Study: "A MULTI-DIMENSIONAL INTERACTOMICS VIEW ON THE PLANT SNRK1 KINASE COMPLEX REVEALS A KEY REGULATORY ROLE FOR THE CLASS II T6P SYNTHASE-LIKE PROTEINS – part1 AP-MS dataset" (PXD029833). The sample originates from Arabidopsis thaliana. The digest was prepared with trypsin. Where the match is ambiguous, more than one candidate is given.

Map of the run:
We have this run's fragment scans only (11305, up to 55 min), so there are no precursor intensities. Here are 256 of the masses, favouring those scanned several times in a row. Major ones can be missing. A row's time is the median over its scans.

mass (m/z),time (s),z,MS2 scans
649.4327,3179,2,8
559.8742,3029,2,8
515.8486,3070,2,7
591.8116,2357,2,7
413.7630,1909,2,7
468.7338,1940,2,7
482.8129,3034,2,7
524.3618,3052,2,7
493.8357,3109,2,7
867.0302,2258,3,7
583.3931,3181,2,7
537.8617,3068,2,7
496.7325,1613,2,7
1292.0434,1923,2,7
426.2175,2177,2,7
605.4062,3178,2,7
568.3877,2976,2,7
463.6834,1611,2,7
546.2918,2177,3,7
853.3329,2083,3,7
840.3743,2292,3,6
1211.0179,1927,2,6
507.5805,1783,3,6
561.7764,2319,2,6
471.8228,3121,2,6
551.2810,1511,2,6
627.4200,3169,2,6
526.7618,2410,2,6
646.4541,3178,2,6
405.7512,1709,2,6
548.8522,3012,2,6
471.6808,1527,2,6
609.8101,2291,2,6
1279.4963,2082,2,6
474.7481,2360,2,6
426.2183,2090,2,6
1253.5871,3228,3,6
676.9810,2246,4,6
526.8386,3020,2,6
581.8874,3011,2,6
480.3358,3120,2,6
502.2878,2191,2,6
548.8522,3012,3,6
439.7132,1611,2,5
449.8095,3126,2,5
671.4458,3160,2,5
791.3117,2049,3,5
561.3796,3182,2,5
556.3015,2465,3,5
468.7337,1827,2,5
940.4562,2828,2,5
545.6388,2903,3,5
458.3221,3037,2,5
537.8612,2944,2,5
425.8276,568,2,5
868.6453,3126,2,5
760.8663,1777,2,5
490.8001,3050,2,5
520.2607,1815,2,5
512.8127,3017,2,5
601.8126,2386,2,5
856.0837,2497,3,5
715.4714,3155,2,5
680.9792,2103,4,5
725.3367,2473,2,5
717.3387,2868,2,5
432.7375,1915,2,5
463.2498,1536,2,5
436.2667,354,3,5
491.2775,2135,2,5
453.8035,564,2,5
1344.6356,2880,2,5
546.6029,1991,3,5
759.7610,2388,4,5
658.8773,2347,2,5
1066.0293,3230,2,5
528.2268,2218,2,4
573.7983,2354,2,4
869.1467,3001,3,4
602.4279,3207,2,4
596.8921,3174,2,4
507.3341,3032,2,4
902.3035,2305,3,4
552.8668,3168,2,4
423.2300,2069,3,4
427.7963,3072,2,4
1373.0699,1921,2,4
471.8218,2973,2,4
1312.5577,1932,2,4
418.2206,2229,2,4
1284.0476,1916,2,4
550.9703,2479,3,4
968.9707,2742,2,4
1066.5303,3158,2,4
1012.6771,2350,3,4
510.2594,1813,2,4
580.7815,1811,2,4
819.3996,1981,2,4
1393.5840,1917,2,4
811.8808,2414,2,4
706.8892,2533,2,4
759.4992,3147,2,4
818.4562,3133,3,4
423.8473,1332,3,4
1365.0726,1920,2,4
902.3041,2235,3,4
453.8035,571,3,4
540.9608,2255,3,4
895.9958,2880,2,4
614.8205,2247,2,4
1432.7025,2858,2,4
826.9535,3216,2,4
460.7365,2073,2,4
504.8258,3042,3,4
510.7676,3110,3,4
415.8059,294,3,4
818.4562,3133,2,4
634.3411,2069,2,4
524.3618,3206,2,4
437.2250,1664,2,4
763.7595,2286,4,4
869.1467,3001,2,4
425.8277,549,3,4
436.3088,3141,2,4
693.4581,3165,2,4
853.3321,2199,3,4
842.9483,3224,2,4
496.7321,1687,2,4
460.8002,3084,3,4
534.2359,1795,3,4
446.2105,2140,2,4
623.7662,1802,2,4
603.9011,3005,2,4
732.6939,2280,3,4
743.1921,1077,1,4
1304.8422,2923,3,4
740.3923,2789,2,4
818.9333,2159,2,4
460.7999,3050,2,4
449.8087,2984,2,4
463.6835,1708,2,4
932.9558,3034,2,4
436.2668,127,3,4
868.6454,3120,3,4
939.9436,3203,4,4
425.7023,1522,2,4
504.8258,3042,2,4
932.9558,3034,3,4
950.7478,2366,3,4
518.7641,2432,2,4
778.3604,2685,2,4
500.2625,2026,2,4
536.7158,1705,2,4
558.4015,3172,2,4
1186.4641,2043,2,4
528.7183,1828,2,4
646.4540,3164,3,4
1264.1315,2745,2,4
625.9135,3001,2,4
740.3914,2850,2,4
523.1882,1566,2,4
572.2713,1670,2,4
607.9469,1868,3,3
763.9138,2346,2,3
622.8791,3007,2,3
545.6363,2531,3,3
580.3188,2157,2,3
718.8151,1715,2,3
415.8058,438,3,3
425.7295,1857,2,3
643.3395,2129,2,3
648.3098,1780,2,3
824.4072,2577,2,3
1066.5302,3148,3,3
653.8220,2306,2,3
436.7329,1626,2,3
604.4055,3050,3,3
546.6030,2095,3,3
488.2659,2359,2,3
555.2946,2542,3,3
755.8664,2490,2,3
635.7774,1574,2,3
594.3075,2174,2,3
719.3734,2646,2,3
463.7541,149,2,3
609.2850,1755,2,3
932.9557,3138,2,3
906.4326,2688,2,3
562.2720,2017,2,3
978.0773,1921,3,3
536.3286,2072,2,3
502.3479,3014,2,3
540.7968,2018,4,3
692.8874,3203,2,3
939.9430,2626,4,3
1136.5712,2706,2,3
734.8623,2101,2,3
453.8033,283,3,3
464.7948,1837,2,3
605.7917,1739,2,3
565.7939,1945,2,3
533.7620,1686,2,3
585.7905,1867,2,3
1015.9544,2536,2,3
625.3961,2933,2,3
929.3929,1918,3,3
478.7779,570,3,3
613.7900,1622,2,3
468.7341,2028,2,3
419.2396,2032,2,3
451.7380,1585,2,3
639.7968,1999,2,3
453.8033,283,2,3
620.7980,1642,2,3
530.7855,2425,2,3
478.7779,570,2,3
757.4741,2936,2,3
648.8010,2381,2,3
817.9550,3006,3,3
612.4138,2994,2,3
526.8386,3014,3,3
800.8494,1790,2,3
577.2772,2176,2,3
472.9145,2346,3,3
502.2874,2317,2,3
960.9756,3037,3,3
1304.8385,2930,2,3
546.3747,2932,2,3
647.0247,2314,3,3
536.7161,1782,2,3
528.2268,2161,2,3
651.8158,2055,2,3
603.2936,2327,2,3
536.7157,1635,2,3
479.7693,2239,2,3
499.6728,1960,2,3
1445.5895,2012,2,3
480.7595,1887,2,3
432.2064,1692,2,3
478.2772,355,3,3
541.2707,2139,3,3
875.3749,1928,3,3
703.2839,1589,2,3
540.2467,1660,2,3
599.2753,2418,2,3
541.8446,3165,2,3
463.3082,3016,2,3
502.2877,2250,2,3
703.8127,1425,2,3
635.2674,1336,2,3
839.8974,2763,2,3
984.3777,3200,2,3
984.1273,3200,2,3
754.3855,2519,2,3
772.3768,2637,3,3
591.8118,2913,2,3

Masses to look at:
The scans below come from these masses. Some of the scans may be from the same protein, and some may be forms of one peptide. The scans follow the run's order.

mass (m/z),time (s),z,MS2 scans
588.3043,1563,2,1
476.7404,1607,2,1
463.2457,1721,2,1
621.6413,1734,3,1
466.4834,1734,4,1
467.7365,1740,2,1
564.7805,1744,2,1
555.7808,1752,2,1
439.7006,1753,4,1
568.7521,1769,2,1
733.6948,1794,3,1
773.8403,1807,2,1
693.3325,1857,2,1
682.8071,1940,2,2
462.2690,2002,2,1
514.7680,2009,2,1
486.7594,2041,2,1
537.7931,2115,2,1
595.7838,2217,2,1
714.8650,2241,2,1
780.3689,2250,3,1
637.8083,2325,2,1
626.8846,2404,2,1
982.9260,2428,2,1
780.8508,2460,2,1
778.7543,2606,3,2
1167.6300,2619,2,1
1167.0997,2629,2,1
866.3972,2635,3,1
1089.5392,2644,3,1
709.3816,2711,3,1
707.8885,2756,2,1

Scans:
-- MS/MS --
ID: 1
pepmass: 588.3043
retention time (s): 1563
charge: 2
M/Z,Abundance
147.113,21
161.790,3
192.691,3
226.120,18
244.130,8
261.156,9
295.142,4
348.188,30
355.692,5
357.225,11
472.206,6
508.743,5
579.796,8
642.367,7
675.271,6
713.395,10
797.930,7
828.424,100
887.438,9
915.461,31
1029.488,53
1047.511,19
Assignment: unknown

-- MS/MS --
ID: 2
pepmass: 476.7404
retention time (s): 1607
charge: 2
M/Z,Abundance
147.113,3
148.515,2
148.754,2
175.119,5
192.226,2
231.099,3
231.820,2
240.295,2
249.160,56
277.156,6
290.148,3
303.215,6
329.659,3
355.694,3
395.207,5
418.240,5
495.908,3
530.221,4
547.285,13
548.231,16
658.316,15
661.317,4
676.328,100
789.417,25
Assignment: YIEEDRK (prob. 99%)
From: hypothetical protein (AT9943_LOCUS17971, A0A7G2FB81)
Fragment annotation: 676.328 y5, 249.160 a2, 789.417 y6, 658.316 y5-18, 547.285 y4, 303.215 y2, 277.156 b2, 395.207 y6^2, 418.240 y3, 530.221 internal-EEDR, 147.113 y1, 329.659 y5-18^2

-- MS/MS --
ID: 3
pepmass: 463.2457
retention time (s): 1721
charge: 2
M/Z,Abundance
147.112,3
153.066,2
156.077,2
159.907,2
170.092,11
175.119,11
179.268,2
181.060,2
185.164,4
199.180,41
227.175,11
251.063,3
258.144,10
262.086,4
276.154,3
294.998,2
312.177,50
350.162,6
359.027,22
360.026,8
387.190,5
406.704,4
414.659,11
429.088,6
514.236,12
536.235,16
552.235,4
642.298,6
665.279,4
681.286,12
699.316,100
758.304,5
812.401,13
Assignment: LLGQSDHR (prob. 99%)
From: Uncharacterized protein (At3g45630, A0A654FD35)
Fragment annotation: 699.316 y6, 312.177 y2, 199.180 a2, 812.401 y7, 514.236 y4, 227.175 b2, 175.119 y1, 350.162 y6^2, 642.298 y5, 406.704 y7^2

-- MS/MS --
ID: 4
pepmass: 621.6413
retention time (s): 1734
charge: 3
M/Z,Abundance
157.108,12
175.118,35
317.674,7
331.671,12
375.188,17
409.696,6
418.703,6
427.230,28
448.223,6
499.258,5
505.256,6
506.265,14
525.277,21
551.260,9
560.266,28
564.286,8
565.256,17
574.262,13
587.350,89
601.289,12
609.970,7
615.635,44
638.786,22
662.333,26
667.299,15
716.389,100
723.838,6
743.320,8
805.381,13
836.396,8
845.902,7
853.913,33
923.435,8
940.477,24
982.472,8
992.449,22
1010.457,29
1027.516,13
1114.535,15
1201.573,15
Assignment: RPPSSHSSSSHEGLIER (prob. 50%); else RPPSSHSSSSHEGLLER (prob. 50%)
I/L variants: identical fragment masses.
From: GYF domain-containing protein (At1g24300, F4I983)
Fragment annotation, taking the likeliest candidate: 716.389 y6, 587.350 y5, 615.635 precursor-18^3, 175.118 y1, 853.913 y16^2, 1010.457 b10, 427.230 y7^2, 662.333 b6, 940.477 y8, 638.786 b12^2, 992.449 b10-18, 525.277 b5, 565.256 b11-18^2, 375.188 b7^2, 1201.573 y11, 667.299 b13^2, 1114.535 y10, 1027.516 y9, 574.262 b11^2, 805.381 y15^2, 331.671 b6^2, 157.108 y1-18, 601.289 y11^2, 982.472 a10, 923.435 b9, 836.396 b8, 409.696 b8-18^2, 723.838 b14^2, 418.703 b8^2, 505.256 y9-18^2

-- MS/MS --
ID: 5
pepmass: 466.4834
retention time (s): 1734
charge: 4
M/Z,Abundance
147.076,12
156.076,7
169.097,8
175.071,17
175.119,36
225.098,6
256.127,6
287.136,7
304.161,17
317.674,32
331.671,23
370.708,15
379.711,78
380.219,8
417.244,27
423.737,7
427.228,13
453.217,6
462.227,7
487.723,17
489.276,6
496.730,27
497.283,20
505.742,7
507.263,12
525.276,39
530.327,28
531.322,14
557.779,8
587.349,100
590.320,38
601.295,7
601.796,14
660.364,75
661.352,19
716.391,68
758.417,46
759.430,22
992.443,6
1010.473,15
Assignment: RPPSSHSSSSHEGLIER (prob. 50%); else RPPSSHSSSSHEGLLER (prob. 50%)
I/L variants: identical fragment masses.
From: GYF domain-containing protein (At1g24300, F4I983)
Fragment annotation, taking the likeliest candidate: 587.349 y5, 716.391 y6, 525.276 b5, 175.119 y1, 530.327 y4, 417.244 y3, 496.730 b10-18^2, 331.671 b6^2, 497.283 a5, 304.161 y2, 175.071 internal-SS, 1010.473 b10, 427.228 y7^2, 507.263 b5-18, 147.076 internal-SS-28, 557.779 y10^2, 601.295 y11^2, 287.136 y2-17, 505.742 b10^2, 992.443 b10-18, 453.217 b9-18^2, 225.098 internal-SH

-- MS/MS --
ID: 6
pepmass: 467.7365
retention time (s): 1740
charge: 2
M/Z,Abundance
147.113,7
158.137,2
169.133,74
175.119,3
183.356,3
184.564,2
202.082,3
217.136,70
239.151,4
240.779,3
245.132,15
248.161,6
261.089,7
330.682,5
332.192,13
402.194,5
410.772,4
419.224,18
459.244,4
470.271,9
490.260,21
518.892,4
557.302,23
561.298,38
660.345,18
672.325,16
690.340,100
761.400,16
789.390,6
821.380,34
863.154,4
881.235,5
Assignment: LMEEKER (prob. 65%); else anything else (prob. 35%)
From: Pentatricopeptide repeat-containing protein At3g49240, mitochondrial (EMB1796, Q9M3A8), if the peptide is right
Fragment annotation: 690.340 y5, 217.136 a2, 561.298 y4, 821.380 y6, 672.325 y5-18, 245.132 b2, 261.089 internal-ME, 175.119 y1

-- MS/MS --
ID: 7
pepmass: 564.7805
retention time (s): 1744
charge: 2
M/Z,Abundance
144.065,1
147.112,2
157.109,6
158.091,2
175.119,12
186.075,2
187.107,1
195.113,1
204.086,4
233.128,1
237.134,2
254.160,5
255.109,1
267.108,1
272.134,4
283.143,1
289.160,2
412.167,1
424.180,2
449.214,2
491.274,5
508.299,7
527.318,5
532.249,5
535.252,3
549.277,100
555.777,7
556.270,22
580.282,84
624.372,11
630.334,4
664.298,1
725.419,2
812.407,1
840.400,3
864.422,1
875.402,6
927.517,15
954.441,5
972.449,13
Assignment: RPGPGDPYNR (prob. 99%)
From: Uncharacterized protein (At3g45630, A0A654FD35)
Fragment annotation: 549.277 y4, 580.282 b6, 556.270 precursor-17^2, 972.449 y9, 175.119 y1, 555.777 precursor-18^2, 875.402 y8, 157.109 y1-18, 254.160 b2, 954.441 b9, 532.249 y4-17, 272.134 y2-17, 840.400 b8, 237.134 b2-17, 289.160 y2, 158.091 y1-17, 424.180 internal-PGPGD, 664.298 y5, 812.407 a8

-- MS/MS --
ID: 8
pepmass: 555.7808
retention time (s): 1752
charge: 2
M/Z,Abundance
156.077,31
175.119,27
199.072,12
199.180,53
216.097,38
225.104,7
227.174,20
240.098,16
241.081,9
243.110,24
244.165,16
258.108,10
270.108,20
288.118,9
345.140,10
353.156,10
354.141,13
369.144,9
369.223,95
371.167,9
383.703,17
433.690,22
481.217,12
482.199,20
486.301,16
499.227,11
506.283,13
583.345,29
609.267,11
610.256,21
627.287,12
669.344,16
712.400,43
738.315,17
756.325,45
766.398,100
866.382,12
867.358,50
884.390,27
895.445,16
Assignment: LLQEQQQSH (prob. 99%)
From: GYF domain-containing protein (At1g24300, F4I983)
Fragment annotation: 199.180 a2, 867.358 y7-17, 756.325 y6, 216.097 internal-QS, 156.077 y1, 884.390 y7, 243.110 y2, 433.690 y7-18^2, 610.256 y5-17, 227.174 b2, 482.199 y4-17, 738.315 y6-18, 240.098 internal-QE-18, 354.141 y3-17, 866.382 y7-18, 481.217 y4-18, 627.287 y5, 499.227 y4, 609.267 y5-18, 258.108 internal-QE, 353.156 y3-18, 371.167 y3

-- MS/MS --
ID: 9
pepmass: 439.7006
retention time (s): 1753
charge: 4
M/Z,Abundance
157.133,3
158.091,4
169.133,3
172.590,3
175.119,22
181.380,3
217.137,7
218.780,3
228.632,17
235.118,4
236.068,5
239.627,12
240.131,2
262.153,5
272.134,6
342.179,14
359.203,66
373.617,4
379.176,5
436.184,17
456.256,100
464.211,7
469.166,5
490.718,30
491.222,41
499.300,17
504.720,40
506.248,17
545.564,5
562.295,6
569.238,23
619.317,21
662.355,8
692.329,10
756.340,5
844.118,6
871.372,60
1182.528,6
Assignment: DRPHYSDHEYPPSR (prob. 99%)
From: RNA-binding protein-like protein (At4g28990, F4JM55)
Fragment annotation: 456.256 y4, 359.203 y3, 871.372 b7, 504.720 b8^2, 569.238 b9^2, 175.119 y1, 619.317 y5, 506.248 b4, 228.632 y4^2, 436.184 b7^2, 342.179 y3-17, 272.134 b2, 756.340 b6, 469.166 internal-SDHE, 262.153 y2, 158.091 y1-17, 235.118 internal-PH

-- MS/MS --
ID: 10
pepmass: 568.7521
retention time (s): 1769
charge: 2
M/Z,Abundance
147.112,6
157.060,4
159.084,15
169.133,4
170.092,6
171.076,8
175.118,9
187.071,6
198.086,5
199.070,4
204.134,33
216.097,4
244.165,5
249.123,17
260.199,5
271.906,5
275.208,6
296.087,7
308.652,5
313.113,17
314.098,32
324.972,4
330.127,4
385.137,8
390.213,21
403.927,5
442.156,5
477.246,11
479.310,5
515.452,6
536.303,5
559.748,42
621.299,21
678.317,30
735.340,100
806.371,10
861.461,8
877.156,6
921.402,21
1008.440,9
Assignment: QSDAGGGSSWGK (prob. 99%)
From: Protein RNA-directed DNA methylation 3 (RDM3, F4JW79)
Fragment annotation: 735.340 y8, 559.748 precursor-18^2, 204.134 y2, 314.098 b3-17, 678.317 y7, 621.299 y6, 921.402 y10, 390.213 y3, 313.113 b3-18, 477.246 y4, 806.371 y9, 1008.440 y11, 385.137 b4-17, 147.112 y1, 187.071 internal-DA, 198.086 b2-18, 442.156 b5-17, 216.097 b2, 199.070 b2-17

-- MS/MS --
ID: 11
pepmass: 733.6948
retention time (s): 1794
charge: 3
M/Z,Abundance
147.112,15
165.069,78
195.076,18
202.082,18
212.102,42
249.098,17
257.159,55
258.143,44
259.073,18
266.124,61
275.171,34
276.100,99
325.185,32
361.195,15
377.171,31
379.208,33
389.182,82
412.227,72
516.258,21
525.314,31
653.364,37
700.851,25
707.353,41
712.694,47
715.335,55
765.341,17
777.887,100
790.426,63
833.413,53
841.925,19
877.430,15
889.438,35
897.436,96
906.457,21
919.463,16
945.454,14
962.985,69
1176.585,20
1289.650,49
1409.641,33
Assignment: M[+15.9949]QLQQHQLEQEHQLHQK (prob. 99%)
From: GYF domain-containing protein (At1g24300, F4I983)
Fragment annotation: 777.887 y12^2, 276.100 b2, 897.436 y14-17^2, 389.182 b3, 412.227 y3, 790.426 y6, 266.124 internal-QH, 257.159 y2-18, 833.413 y13-17^2, 1289.650 y10, 258.143 y2-17, 212.102 b2-64, 653.364 y5, 275.171 y2, 379.208 internal-HQL, 1409.641 b11, 325.185 b3-64, 525.314 y4, 700.851 y11-17^2, 1176.585 y9, 841.925 y13^2, 259.073 b2-17, 765.341 b6-17, 919.463 y7, 361.195 a3, 147.112 y1

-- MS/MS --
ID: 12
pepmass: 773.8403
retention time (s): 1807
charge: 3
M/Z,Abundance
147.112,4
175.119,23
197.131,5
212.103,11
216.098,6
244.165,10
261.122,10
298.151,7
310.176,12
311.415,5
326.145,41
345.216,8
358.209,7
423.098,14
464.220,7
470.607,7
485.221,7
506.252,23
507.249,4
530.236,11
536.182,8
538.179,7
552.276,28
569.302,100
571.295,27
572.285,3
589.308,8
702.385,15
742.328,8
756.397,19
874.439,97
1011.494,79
Assignment: no confident match

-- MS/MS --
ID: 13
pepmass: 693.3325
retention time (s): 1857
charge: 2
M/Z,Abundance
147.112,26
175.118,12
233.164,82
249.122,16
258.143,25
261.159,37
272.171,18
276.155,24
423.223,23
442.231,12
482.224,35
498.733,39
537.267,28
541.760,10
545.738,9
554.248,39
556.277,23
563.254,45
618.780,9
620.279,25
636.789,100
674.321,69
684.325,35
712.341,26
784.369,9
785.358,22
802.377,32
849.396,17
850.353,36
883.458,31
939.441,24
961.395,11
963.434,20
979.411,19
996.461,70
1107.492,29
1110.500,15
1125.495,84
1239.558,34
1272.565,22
Assignment: IFEGHQHNFEK (prob. 99%)
From: At2g43770 (At2g43770, O22826)
Fragment annotation: 636.789 y10^2, 1125.495 y9, 233.164 a2, 996.461 y8, 674.321 y5, 563.254 y9^2, 554.248 y9-18^2, 498.733 y8^2, 261.159 b2, 684.325 precursor-18^2, 482.224 b8^2, 1239.558 b10, 802.377 y6, 1107.492 y9-18, 537.267 y4, 712.341 b6, 147.112 y1, 620.279 b10^2, 258.143 y2-18, 276.155 y2, 939.441 y7, 423.223 y3, 1272.565 y10, 785.358 y6-17, 963.434 b8, 849.396 b7, 1110.500 b9, 784.369 y6-18

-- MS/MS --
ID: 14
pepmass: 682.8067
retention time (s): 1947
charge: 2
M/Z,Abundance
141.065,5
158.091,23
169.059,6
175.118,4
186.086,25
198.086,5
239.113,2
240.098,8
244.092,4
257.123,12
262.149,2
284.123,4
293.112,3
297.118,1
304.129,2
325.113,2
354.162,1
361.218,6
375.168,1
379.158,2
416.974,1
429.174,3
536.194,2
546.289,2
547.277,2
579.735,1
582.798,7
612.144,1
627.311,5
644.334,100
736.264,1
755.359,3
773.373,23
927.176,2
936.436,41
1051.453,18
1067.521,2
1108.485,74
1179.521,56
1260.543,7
Assignment: NAAGDYEPGEVSR (prob. 99%)
From: RNA-binding protein-like protein (At4g28990, F4JM55)
Fragment annotation: 644.334 y6, 1108.485 y10, 1179.521 y11, 936.436 y8, 186.086 b2, 773.373 y7, 158.091 a2, 1051.453 y9, 257.123 b3, 240.098 b3-17, 361.218 y3, 169.059 b2-17, 627.311 y6-17, 175.118 y1, 244.092 internal-AGD, 284.123 internal-EPG, 429.174 b5, 755.359 y7-18, 293.112 internal-YE, 262.149 y2, 239.113 b3-18, 547.277 y5, 297.118 b4-17

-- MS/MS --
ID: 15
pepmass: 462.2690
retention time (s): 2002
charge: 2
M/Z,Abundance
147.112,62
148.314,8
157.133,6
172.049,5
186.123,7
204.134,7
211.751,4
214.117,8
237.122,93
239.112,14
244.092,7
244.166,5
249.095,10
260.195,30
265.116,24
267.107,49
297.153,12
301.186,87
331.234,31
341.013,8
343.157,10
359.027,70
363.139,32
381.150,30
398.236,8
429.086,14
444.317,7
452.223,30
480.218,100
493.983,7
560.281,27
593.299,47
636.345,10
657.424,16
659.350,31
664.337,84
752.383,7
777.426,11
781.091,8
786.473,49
Assignment: HENVIALK (prob. 99%)
From: Mitogen-activated protein kinase 7 (MPK7, Q39027) (or a close relative)
Fragment annotation: 480.218 b4, 664.337 b6, 147.112 y1, 267.107 b2, 786.473 y7, 593.299 b5, 363.139 b3-18, 331.234 y3, 381.150 b3, 452.223 a4, 260.195 y2, 657.424 y6, 239.112 a2, 297.153 b5^2, 777.426 b7, 636.345 a6, 343.157 internal-ENV, 249.095 b2-18, 214.117 internal-NV, 398.236 internal-NVIA, 244.092 internal-EN, 444.317 y4, 186.123 internal-NV-28

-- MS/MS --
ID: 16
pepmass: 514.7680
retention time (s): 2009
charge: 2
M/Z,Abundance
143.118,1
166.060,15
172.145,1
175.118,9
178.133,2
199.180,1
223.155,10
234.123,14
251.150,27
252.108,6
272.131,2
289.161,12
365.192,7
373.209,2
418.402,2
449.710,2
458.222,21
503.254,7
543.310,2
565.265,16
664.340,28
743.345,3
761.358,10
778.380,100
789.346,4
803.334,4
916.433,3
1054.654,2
Assignment: IHNVFENR (prob. 99%)
From: Mitogen-activated protein kinase 7 (MPK7, Q39027) (or a close relative)
Fragment annotation: 778.380 y6, 664.340 y5, 251.150 b2, 458.222 y7^2, 565.265 y4, 289.161 y2, 761.358 y6-17, 223.155 a2, 175.118 y1, 365.192 b3, 252.108 internal-HN, 449.710 y7-17^2, 272.131 y2-17

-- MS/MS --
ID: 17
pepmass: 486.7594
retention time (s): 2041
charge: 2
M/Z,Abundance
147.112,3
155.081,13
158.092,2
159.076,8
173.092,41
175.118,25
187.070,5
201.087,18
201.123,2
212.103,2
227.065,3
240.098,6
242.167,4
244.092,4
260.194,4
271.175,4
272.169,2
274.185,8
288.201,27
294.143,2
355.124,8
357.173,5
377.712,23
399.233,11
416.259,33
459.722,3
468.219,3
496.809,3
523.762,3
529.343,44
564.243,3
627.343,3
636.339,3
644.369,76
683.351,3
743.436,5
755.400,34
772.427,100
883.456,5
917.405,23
Assignment: AEQDLQLR (prob. 99%)
From: Protein FLX-like 3 (FLXL3, Q9C717)
Fragment annotation: 772.427 y6, 644.369 y5, 529.343 y4, 173.092 a2, 755.400 y6-17, 416.259 y3, 288.201 y2, 175.118 y1, 377.712 y6-18^2, 201.087 b2, 399.233 y3-17, 883.456 y7-18, 357.173 internal-QDL, 271.175 y2-17, 244.092 internal-QD, 627.343 y5-17, 158.092 y1-17

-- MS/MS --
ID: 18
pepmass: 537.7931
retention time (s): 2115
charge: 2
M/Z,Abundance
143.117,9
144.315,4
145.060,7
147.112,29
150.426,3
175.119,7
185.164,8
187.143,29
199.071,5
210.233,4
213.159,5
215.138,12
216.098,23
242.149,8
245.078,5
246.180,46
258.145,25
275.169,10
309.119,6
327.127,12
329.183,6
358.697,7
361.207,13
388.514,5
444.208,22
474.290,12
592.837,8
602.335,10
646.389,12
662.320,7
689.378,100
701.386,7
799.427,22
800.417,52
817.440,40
Assignment: SGLQSQIDVK (prob. 99%)
From: Uncharacterized protein (At3g45630, A0A654FD35)
Fragment annotation: 689.378 y6, 800.417 y7-17, 246.180 y2, 817.440 y7, 147.112 y1, 258.145 b3, 216.098 internal-QS, 799.427 y7-18, 444.208 internal-SQID, 361.207 y3, 474.290 y4, 242.149 internal-LQ, 145.060 b2, 329.183 internal-LQS

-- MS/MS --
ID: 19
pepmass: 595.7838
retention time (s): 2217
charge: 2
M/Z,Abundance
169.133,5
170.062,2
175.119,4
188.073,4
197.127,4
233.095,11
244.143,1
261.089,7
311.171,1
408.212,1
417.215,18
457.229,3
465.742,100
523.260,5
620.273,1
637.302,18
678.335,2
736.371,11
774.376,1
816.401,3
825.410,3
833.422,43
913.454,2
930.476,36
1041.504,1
Assignment: MEPPVNSFNR (prob. 99%)
From: Pentatricopeptide repeat-containing protein At3g49240, mitochondrial (EMB1796, Q9M3A8)
Fragment annotation: 465.742 y8^2, 833.422 y7, 930.476 y8, 637.302 y5, 417.215 y7^2, 736.371 y6, 233.095 a2, 261.089 b2, 169.133 internal-PV-28, 523.260 y4, 175.119 y1, 197.127 internal-PV, 457.229 y8-17^2, 816.401 y7-17, 913.454 y8-17, 620.273 y5-17, 311.171 internal-PVN, 408.212 y7-18^2, 1041.504 y9-18

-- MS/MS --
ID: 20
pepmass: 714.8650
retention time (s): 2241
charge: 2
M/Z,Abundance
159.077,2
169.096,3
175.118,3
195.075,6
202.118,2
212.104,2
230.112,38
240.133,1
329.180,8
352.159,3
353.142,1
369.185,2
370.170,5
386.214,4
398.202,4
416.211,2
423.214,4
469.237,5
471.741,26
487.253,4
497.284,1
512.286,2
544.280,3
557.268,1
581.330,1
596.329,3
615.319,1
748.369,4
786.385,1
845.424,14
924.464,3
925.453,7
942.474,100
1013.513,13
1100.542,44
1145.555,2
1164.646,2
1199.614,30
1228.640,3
Assignment: TQVSAPPGFSAPNR (prob. 99%)
From: Uncharacterized protein (At3g45630, A0A654FD35)
Fragment annotation: 942.474 y9, 1100.542 y11, 230.112 b2, 1199.614 y12, 471.741 y9^2, 845.424 y8, 1013.513 y10, 329.180 b3, 925.453 y9-17, 370.170 internal-SAPN, 469.237 b5-18, 398.202 b4-18, 748.369 y7, 487.253 b5, 423.214 y8^2, 386.214 y3, 544.280 y5, 169.096 internal-AP, 924.464 y9-18, 175.118 y1, 416.211 b4, 212.104 b2-18, 369.185 y3-17, 159.077 internal-SA, 202.118 a2, 557.268 internal-PPGFSA

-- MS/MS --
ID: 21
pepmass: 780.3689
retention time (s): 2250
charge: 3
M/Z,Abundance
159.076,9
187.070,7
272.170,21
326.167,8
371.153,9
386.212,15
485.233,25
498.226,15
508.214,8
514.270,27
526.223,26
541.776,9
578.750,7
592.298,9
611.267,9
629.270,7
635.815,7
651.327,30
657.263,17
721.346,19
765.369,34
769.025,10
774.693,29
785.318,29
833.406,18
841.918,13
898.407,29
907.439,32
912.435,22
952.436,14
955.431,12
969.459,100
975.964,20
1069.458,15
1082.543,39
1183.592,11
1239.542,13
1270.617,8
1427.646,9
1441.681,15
Assignment: DATTHMQIGNSTLGFNHQNPR (prob. 99%)
From: GYF domain-containing protein (At1g24300, F4I983)
Fragment annotation: 969.459 y8, 1082.543 y9, 765.369 y6, 907.439 y16^2, 651.327 y5, 898.407 b8, 774.693 precursor-17^3, 785.318 b7, 514.270 y4, 526.223 b5, 485.233 y8^2, 912.435 y7, 272.170 y2, 975.964 y17^2, 721.346 y13^2, 833.406 y15-17^2, 657.263 b6, 386.212 y3, 1441.681 y13, 498.226 a5, 1069.458 b10, 952.436 y8-17, 841.918 y15^2, 1239.542 b12-18, 955.431 b9, 1183.592 y10, 541.776 y9^2, 371.153 b4-18, 592.298 y10^2, 159.076 a2, 1427.646 b14, 508.214 b5-18, 1270.617 y11, 326.167 y5^2, 578.750 b11^2, 187.070 b2, 635.815 y11^2, 629.270 b12^2

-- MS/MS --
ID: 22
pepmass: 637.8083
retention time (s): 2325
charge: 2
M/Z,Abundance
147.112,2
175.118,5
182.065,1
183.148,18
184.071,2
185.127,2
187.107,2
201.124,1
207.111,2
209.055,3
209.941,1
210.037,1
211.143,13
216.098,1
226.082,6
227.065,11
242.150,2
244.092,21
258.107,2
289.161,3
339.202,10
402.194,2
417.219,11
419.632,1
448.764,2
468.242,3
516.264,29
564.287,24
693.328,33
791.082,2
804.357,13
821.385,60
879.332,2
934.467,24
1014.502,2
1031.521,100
Assignment: DQPLQEFGANR (prob. 99%)
From: Uncharacterized protein (At3g45630, A0A654FD35)
Fragment annotation: 1031.521 y9, 821.385 y7, 693.328 y6, 516.264 y9^2, 934.467 y8, 564.287 y5, 244.092 b2, 183.148 internal-PL-28, 211.143 internal-PL, 804.357 y7-17, 227.065 b2-17, 417.219 y4, 339.202 internal-QPL, 226.082 b2-18, 175.118 y1, 468.242 internal-PLQE, 289.161 y2, 1014.502 y9-17, 242.150 internal-LQ, 258.107 internal-QE, 402.194 y7-18^2, 216.098 a2

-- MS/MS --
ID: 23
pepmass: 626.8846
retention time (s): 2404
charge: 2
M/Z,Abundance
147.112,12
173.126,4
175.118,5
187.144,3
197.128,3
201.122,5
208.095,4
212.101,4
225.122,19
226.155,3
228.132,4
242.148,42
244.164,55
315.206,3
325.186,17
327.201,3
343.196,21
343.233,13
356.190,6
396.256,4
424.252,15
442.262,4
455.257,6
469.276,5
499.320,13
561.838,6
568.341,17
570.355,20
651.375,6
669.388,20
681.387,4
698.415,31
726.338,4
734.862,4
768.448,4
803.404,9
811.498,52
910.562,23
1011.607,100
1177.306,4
Assignment: IQTVIQAGVVPK (prob. 99%)
From: Importin subunit alpha-1 (IMPA1, Q96321)
Fragment annotation: 1011.607 y10, 244.164 y2, 811.498 y8, 242.148 b2, 698.415 y7, 910.562 y9, 343.196 b3, 570.355 y6, 225.122 b2-17, 325.186 b3-18, 424.252 b4-18, 499.320 y5, 343.233 y3, 147.112 y1, 356.190 internal-QAGV, 201.122 internal-TV, 173.126 internal-TV-28, 681.387 y7-17, 442.262 b4, 228.132 internal-AGV, 315.206 a3, 327.201 internal-AGVV, 197.128 internal-VP, 226.155 y2-18

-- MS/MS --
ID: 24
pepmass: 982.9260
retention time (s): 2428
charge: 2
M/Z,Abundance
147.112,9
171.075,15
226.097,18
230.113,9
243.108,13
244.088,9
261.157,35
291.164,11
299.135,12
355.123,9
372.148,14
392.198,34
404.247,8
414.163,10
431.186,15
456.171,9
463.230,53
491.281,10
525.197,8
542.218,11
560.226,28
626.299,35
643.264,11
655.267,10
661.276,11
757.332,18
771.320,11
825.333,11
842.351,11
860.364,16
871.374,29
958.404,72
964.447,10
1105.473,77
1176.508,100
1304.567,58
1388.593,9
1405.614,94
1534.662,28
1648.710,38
Assignment: STQNETQAFSNMYAMNK (prob. 99%)
From: GYF domain-containing protein (At1g24300, F4I983)
Fragment annotation: 1176.508 y10, 1405.614 y12, 1105.473 y9, 958.404 y8, 1304.567 y11, 463.230 y4, 1648.710 y14, 626.299 y5, 261.157 y2, 392.198 y3, 871.374 y7, 560.226 b5, 1534.662 y13, 757.332 y6, 860.364 b8, 171.075 b2-18, 431.186 b4, 372.148 internal-QNE, 243.108 internal-QN, 299.135 b3-18, 842.351 b8-18, 643.264 b6-18, 542.218 b5-18, 771.320 b7-18, 661.276 b6, 414.163 b4-17, 230.113 internal-TQ, 147.112 y1, 1388.593 y12-17

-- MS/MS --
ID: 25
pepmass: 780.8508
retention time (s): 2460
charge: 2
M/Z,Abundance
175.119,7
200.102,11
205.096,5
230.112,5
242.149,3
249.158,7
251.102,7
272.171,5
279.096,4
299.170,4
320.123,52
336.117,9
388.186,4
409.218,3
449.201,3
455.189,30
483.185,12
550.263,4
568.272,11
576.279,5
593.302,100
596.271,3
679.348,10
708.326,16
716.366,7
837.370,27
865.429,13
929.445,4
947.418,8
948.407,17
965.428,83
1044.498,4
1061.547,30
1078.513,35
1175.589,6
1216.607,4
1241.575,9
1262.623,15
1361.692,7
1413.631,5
Assignment: FGDYIQEDPSSFR (prob. 99%)
From: Protein transport protein SEC23 G (SEC23G, Q84WI4)
Fragment annotation: 593.302 y5, 965.428 y8, 320.123 b3, 1078.513 y9, 455.189 a4, 837.370 y7, 948.407 y8-17, 708.326 y6, 483.185 b4, 568.272 a5, 1241.575 y10, 336.117 internal-GDY, 947.418 y8-18, 175.119 y1, 251.102 internal-DY-28, 205.096 b2, 576.279 y5-17, 1413.631 y12, 279.096 internal-DY, 242.149 internal-IQ, 449.201 internal-GDYI, 596.271 b5, 409.218 y3

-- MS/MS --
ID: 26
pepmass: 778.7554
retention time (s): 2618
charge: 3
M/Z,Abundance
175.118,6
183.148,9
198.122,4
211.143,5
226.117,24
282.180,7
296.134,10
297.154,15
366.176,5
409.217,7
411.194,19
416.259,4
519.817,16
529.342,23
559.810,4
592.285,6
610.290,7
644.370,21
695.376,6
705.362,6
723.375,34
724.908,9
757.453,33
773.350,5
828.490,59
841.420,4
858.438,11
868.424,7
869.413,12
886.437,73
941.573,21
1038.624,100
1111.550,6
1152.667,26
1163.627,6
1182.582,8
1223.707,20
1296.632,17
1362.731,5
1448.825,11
Assignment: GTHLSNLYPQANPLAIDLLQR (prob. 99%)
From: Mitogen-activated protein kinase 7 (MPK7, Q39027)
Fragment annotation: 1038.624 y9, 886.437 b8, 828.490 y7, 723.375 b7, 757.453 y6, 1152.667 y10, 226.117 internal-PQ, 529.342 y4, 644.370 y5, 941.573 y8, 1223.707 y11, 411.194 internal-PQAN, 1296.632 b12, 519.817 y9^2, 297.154 internal-PQA, 869.413 b8-17, 1448.825 y13, 858.438 a8, 296.134 b3, 724.908 y13^2, 183.148 internal-PL-28, 1182.582 b11, 868.424 b8-18, 610.290 b6, 409.217 b4, 282.180 internal-PLA, 592.285 b6-18, 175.118 y1, 705.362 b7-18, 1111.550 b10, 695.376 a7, 211.143 internal-PL, 416.259 y3, 198.122 internal-PQ-28

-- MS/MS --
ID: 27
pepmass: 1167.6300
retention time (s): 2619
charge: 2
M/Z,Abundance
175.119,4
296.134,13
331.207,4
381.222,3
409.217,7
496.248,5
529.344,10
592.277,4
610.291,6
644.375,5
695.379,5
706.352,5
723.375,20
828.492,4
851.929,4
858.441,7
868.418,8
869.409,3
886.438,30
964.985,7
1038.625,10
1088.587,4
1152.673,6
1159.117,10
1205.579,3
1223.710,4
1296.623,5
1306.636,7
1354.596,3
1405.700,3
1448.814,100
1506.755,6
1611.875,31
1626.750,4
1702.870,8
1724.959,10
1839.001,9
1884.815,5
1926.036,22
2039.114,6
The same neutral mass as scan 26, in a different charge state and at about the same time. The peaks in common include that scan's y1, y4, y5, y7, y9, y10, y11 and y13.
Assignment: GTHLSNLYPQANPLAIDLLQR (prob. 99%)
From: Mitogen-activated protein kinase 7 (MPK7, Q39027)
Fragment annotation: 1448.814 y13, 1611.875 y14, 886.438 b8, 1926.036 y17, 723.375 b7, 296.134 b3, 1038.625 y9, 1159.117 precursor-17^2, 1724.959 y15, 529.344 y4, 1839.001 y16, 868.418 b8-18, 409.217 b4, 858.441 a8, 1506.755 b14, 1152.673 y10, 610.291 b6, 2039.114 y18, 1296.623 b12, 496.248 b5, 695.379 a7, 644.375 y5, 706.352 b7-17, 1223.710 y11, 592.277 b6-18, 1088.587 y19^2, 175.119 y1, 828.492 y7, 381.222 a4, 869.409 b8-17

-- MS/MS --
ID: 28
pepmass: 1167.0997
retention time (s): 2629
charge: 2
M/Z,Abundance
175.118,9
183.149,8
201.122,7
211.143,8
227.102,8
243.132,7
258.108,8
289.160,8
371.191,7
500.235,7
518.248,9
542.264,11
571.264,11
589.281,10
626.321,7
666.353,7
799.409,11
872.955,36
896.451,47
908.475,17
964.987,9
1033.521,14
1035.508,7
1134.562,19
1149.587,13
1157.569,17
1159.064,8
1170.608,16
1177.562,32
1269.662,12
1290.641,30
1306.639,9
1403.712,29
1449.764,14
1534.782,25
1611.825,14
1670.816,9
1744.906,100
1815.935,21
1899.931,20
Assignment: TSSLEAPIMLLSGHPSAVYTMK (prob. 90%)
From: At2g43770 (At2g43770, O22826)
Fragment annotation: 1744.906 y16, 896.451 y8, 872.955 y16^2, 1177.562 y11, 1290.641 y12, 1403.712 y13, 1534.782 b15, 1815.935 y17, 908.475 y17^2, 1033.521 y9, 542.264 y4, 571.264 b6-18, 799.409 b8, 589.281 b6, 518.248 b5, 258.108 b3-18, 211.143 internal-PI, 183.149 internal-PI-28, 201.122 internal-SL, 243.132 internal-LE, 371.191 b4-18, 500.235 b5-18

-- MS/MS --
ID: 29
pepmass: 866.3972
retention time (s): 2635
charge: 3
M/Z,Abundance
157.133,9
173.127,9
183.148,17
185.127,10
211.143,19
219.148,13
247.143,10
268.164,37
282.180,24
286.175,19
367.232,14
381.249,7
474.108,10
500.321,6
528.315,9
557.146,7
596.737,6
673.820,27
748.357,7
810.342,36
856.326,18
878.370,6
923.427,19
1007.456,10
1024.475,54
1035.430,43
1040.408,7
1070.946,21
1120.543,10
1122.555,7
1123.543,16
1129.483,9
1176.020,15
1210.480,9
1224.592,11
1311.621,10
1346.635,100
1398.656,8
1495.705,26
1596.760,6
Assignment: none found

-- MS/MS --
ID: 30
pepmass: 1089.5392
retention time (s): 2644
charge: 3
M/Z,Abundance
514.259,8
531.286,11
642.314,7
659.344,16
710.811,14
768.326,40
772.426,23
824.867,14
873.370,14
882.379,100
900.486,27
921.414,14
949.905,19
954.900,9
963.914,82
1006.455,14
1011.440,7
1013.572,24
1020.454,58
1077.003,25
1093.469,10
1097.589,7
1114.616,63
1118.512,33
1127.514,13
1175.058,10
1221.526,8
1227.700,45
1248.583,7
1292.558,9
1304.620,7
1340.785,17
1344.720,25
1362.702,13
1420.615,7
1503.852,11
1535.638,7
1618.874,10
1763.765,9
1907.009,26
Assignment: DMLSHSHIGDQAQDLDYLITLQLQQQQK (prob. 99%)
From: GYF domain-containing protein (At1g24300, F4I983)
Fragment annotation: 882.379 b16^2, 963.914 b17^2, 1114.616 y9, 1020.454 b18^2, 1227.700 y10, 768.326 b14^2, 1118.512 b20-18^2, 900.486 y7, 1077.003 b19^2, 1013.572 y8, 772.426 y6, 1340.785 y11, 659.344 y5, 921.414 b8, 824.867 b15^2, 710.811 b13^2, 873.370 b16-18^2, 1127.514 b20^2, 531.286 y4, 1503.852 y12, 1618.874 y13, 1093.469 b10, 1175.058 b21-18^2, 954.900 b17-18^2, 1292.558 b12, 1763.765 b16, 1221.526 b11, 514.259 y4-17, 1304.620 b23^2, 642.314 y5-17, 1011.440 b18-18^2, 1535.638 b14, 1097.589 y9-17, 1420.615 b13

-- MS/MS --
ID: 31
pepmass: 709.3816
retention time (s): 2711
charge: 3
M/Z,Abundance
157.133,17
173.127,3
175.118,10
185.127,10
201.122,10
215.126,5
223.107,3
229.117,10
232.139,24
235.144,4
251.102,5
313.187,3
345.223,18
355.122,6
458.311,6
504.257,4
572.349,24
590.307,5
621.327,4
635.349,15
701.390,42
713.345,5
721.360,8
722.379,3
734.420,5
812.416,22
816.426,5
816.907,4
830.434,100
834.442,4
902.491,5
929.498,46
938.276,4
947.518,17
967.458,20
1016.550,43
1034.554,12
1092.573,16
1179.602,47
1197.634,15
Assignment: AIQPSHSILSYVEENLLGR (prob. 99%)
From: hypothetical protein (AT9943_LOCUS22506, A0A7G2FNG5)
Fragment annotation: 830.434 y7, 1179.602 y10, 929.498 y8, 1016.550 b10-18, 701.390 y6, 572.349 y5, 232.139 y2, 812.416 y7-18, 345.223 y3, 157.133 a2, 947.518 b9, 1092.573 y9, 1197.634 b11, 635.349 internal-PSHSIL, 1034.554 b10, 175.118 y1, 201.122 internal-SI, 185.127 b2, 229.117 internal-VE, 721.360 b7, 458.311 y4, 590.307 y10^2, 816.426 b8-18, 251.102 internal-SY, 834.442 b8, 173.127 internal-SI-28, 313.187 b3, 223.107 internal-SY-28

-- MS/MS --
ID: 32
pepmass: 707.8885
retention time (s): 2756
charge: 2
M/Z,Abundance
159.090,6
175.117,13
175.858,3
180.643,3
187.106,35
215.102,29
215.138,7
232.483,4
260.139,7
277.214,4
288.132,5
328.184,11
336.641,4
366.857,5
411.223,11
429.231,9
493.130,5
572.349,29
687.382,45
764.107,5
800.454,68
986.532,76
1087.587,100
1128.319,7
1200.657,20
Assignment: DVITWLDNGLIR (prob. 99%)
From: Protein transport protein SEC23 G (SEC23G, Q84WI4)
Fragment annotation: 1087.587 y9, 986.532 y8, 800.454 y7, 687.382 y6, 187.106 a2, 572.349 y5, 215.102 b2, 1200.657 y10, 175.117 y1, 411.223 b4-18, 328.184 b3, 429.231 b4, 215.138 internal-IT, 260.139 internal-TW-28, 159.090 Imm-W, 288.132 internal-TW

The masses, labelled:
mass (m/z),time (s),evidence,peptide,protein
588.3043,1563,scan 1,not assigned,-
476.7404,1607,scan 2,YIEEDRK,hypothetical protein (A0A7G2FB81)
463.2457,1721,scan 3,LLGQSDHR,Uncharacterized protein (A0A654FD35)
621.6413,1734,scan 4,RPPSSHSSSSHEGLIER (I or L uncertain),GYF domain-containing protein (F4I983)
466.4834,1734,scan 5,RPPSSHSSSSHEGLIER (I or L uncertain),GYF domain-containing protein (F4I983)
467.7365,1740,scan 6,LMEEKER (uncertain),"EMB1796, if the peptide is right"
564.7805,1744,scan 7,RPGPGDPYNR,Uncharacterized protein (A0A654FD35)
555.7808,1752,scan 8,LLQEQQQSH,GYF domain-containing protein (F4I983)
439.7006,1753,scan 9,DRPHYSDHEYPPSR,RNA-binding protein-like protein (F4JM55)
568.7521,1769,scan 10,QSDAGGGSSWGK,RDM3
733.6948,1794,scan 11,M[+15.9949]QLQQHQLEQEHQLHQK,GYF domain-containing protein (F4I983)
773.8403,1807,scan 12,not assigned,-
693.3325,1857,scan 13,IFEGHQHNFEK,At2g43770 (O22826)
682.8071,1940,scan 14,NAAGDYEPGEVSR,RNA-binding protein-like protein (F4JM55)
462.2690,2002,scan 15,HENVIALK,MPK7 (or a close relative)
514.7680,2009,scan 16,IHNVFENR,MPK7 (or a close relative)
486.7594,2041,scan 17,AEQDLQLR,FLXL3
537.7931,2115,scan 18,SGLQSQIDVK,Uncharacterized protein (A0A654FD35)
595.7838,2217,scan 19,MEPPVNSFNR,EMB1796
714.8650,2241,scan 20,TQVSAPPGFSAPNR,Uncharacterized protein (A0A654FD35)
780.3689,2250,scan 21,DATTHMQIGNSTLGFNHQNPR,GYF domain-containing protein (F4I983)
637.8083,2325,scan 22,DQPLQEFGANR,Uncharacterized protein (A0A654FD35)
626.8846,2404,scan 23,IQTVIQAGVVPK,IMPA1
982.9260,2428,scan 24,STQNETQAFSNMYAMNK,GYF domain-containing protein (F4I983)
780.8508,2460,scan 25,FGDYIQEDPSSFR,SEC23G
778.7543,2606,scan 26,GTHLSNLYPQANPLAIDLLQR,MPK7
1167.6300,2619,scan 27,GTHLSNLYPQANPLAIDLLQR,MPK7
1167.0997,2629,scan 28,TSSLEAPIMLLSGHPSAVYTMK,At2g43770 (O22826)
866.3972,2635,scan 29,not assigned,-
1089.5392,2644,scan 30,DMLSHSHIGDQAQDLDYLITLQLQQQQK,GYF domain-containing protein (F4I983)
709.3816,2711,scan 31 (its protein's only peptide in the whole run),AIQPSHSILSYVEENLLGR,hypothetical protein (A0A7G2FNG5) (rests on one peptide)
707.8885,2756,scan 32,DVITWLDNGLIR,SEC23G

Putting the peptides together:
- Scans 3, 7, 18, 20 and 22: 5 peptides of Uncharacterized protein (At3g45630, A0A654FD35). These scans cover residues 521-530, 657-664, 710-720, 760-773 and 976-985 of its 989 residues.
- Scans 4, 5, 8, 11, 21, 24 and 30: 6 peptides of GYF domain-containing protein (At1g24300, F4I983). These scans cover residues 767-794, 819-844, 1084-1104, 1272-1288 and 1377-1393 of its 1495 residues.
- Scans 9 and 14: 2 peptides of RNA-binding protein-like protein (At4g28990, F4JM55). These scans cover residues 35-47 and 286-299 of its 395 residues.
- Scans 13 and 28: 2 peptides of At2g43770 (At2g43770, O22826). These scans cover residues 39-60 and 263-273 of its 343 residues.
- Scans 15, 16, 26 and 27: 3 peptides of Mitogen-activated protein kinase 7 (MPK7, Q39027). These scans cover residues 63-70, 88-95 and 278-298 of its 368 residues. 2 of the peptides could also come from a close relative.
- Scans 25 and 32: 2 peptides of Protein transport protein SEC23 G (SEC23G, Q84WI4). These scans cover residues 575-586 and 591-603 of its 794 residues.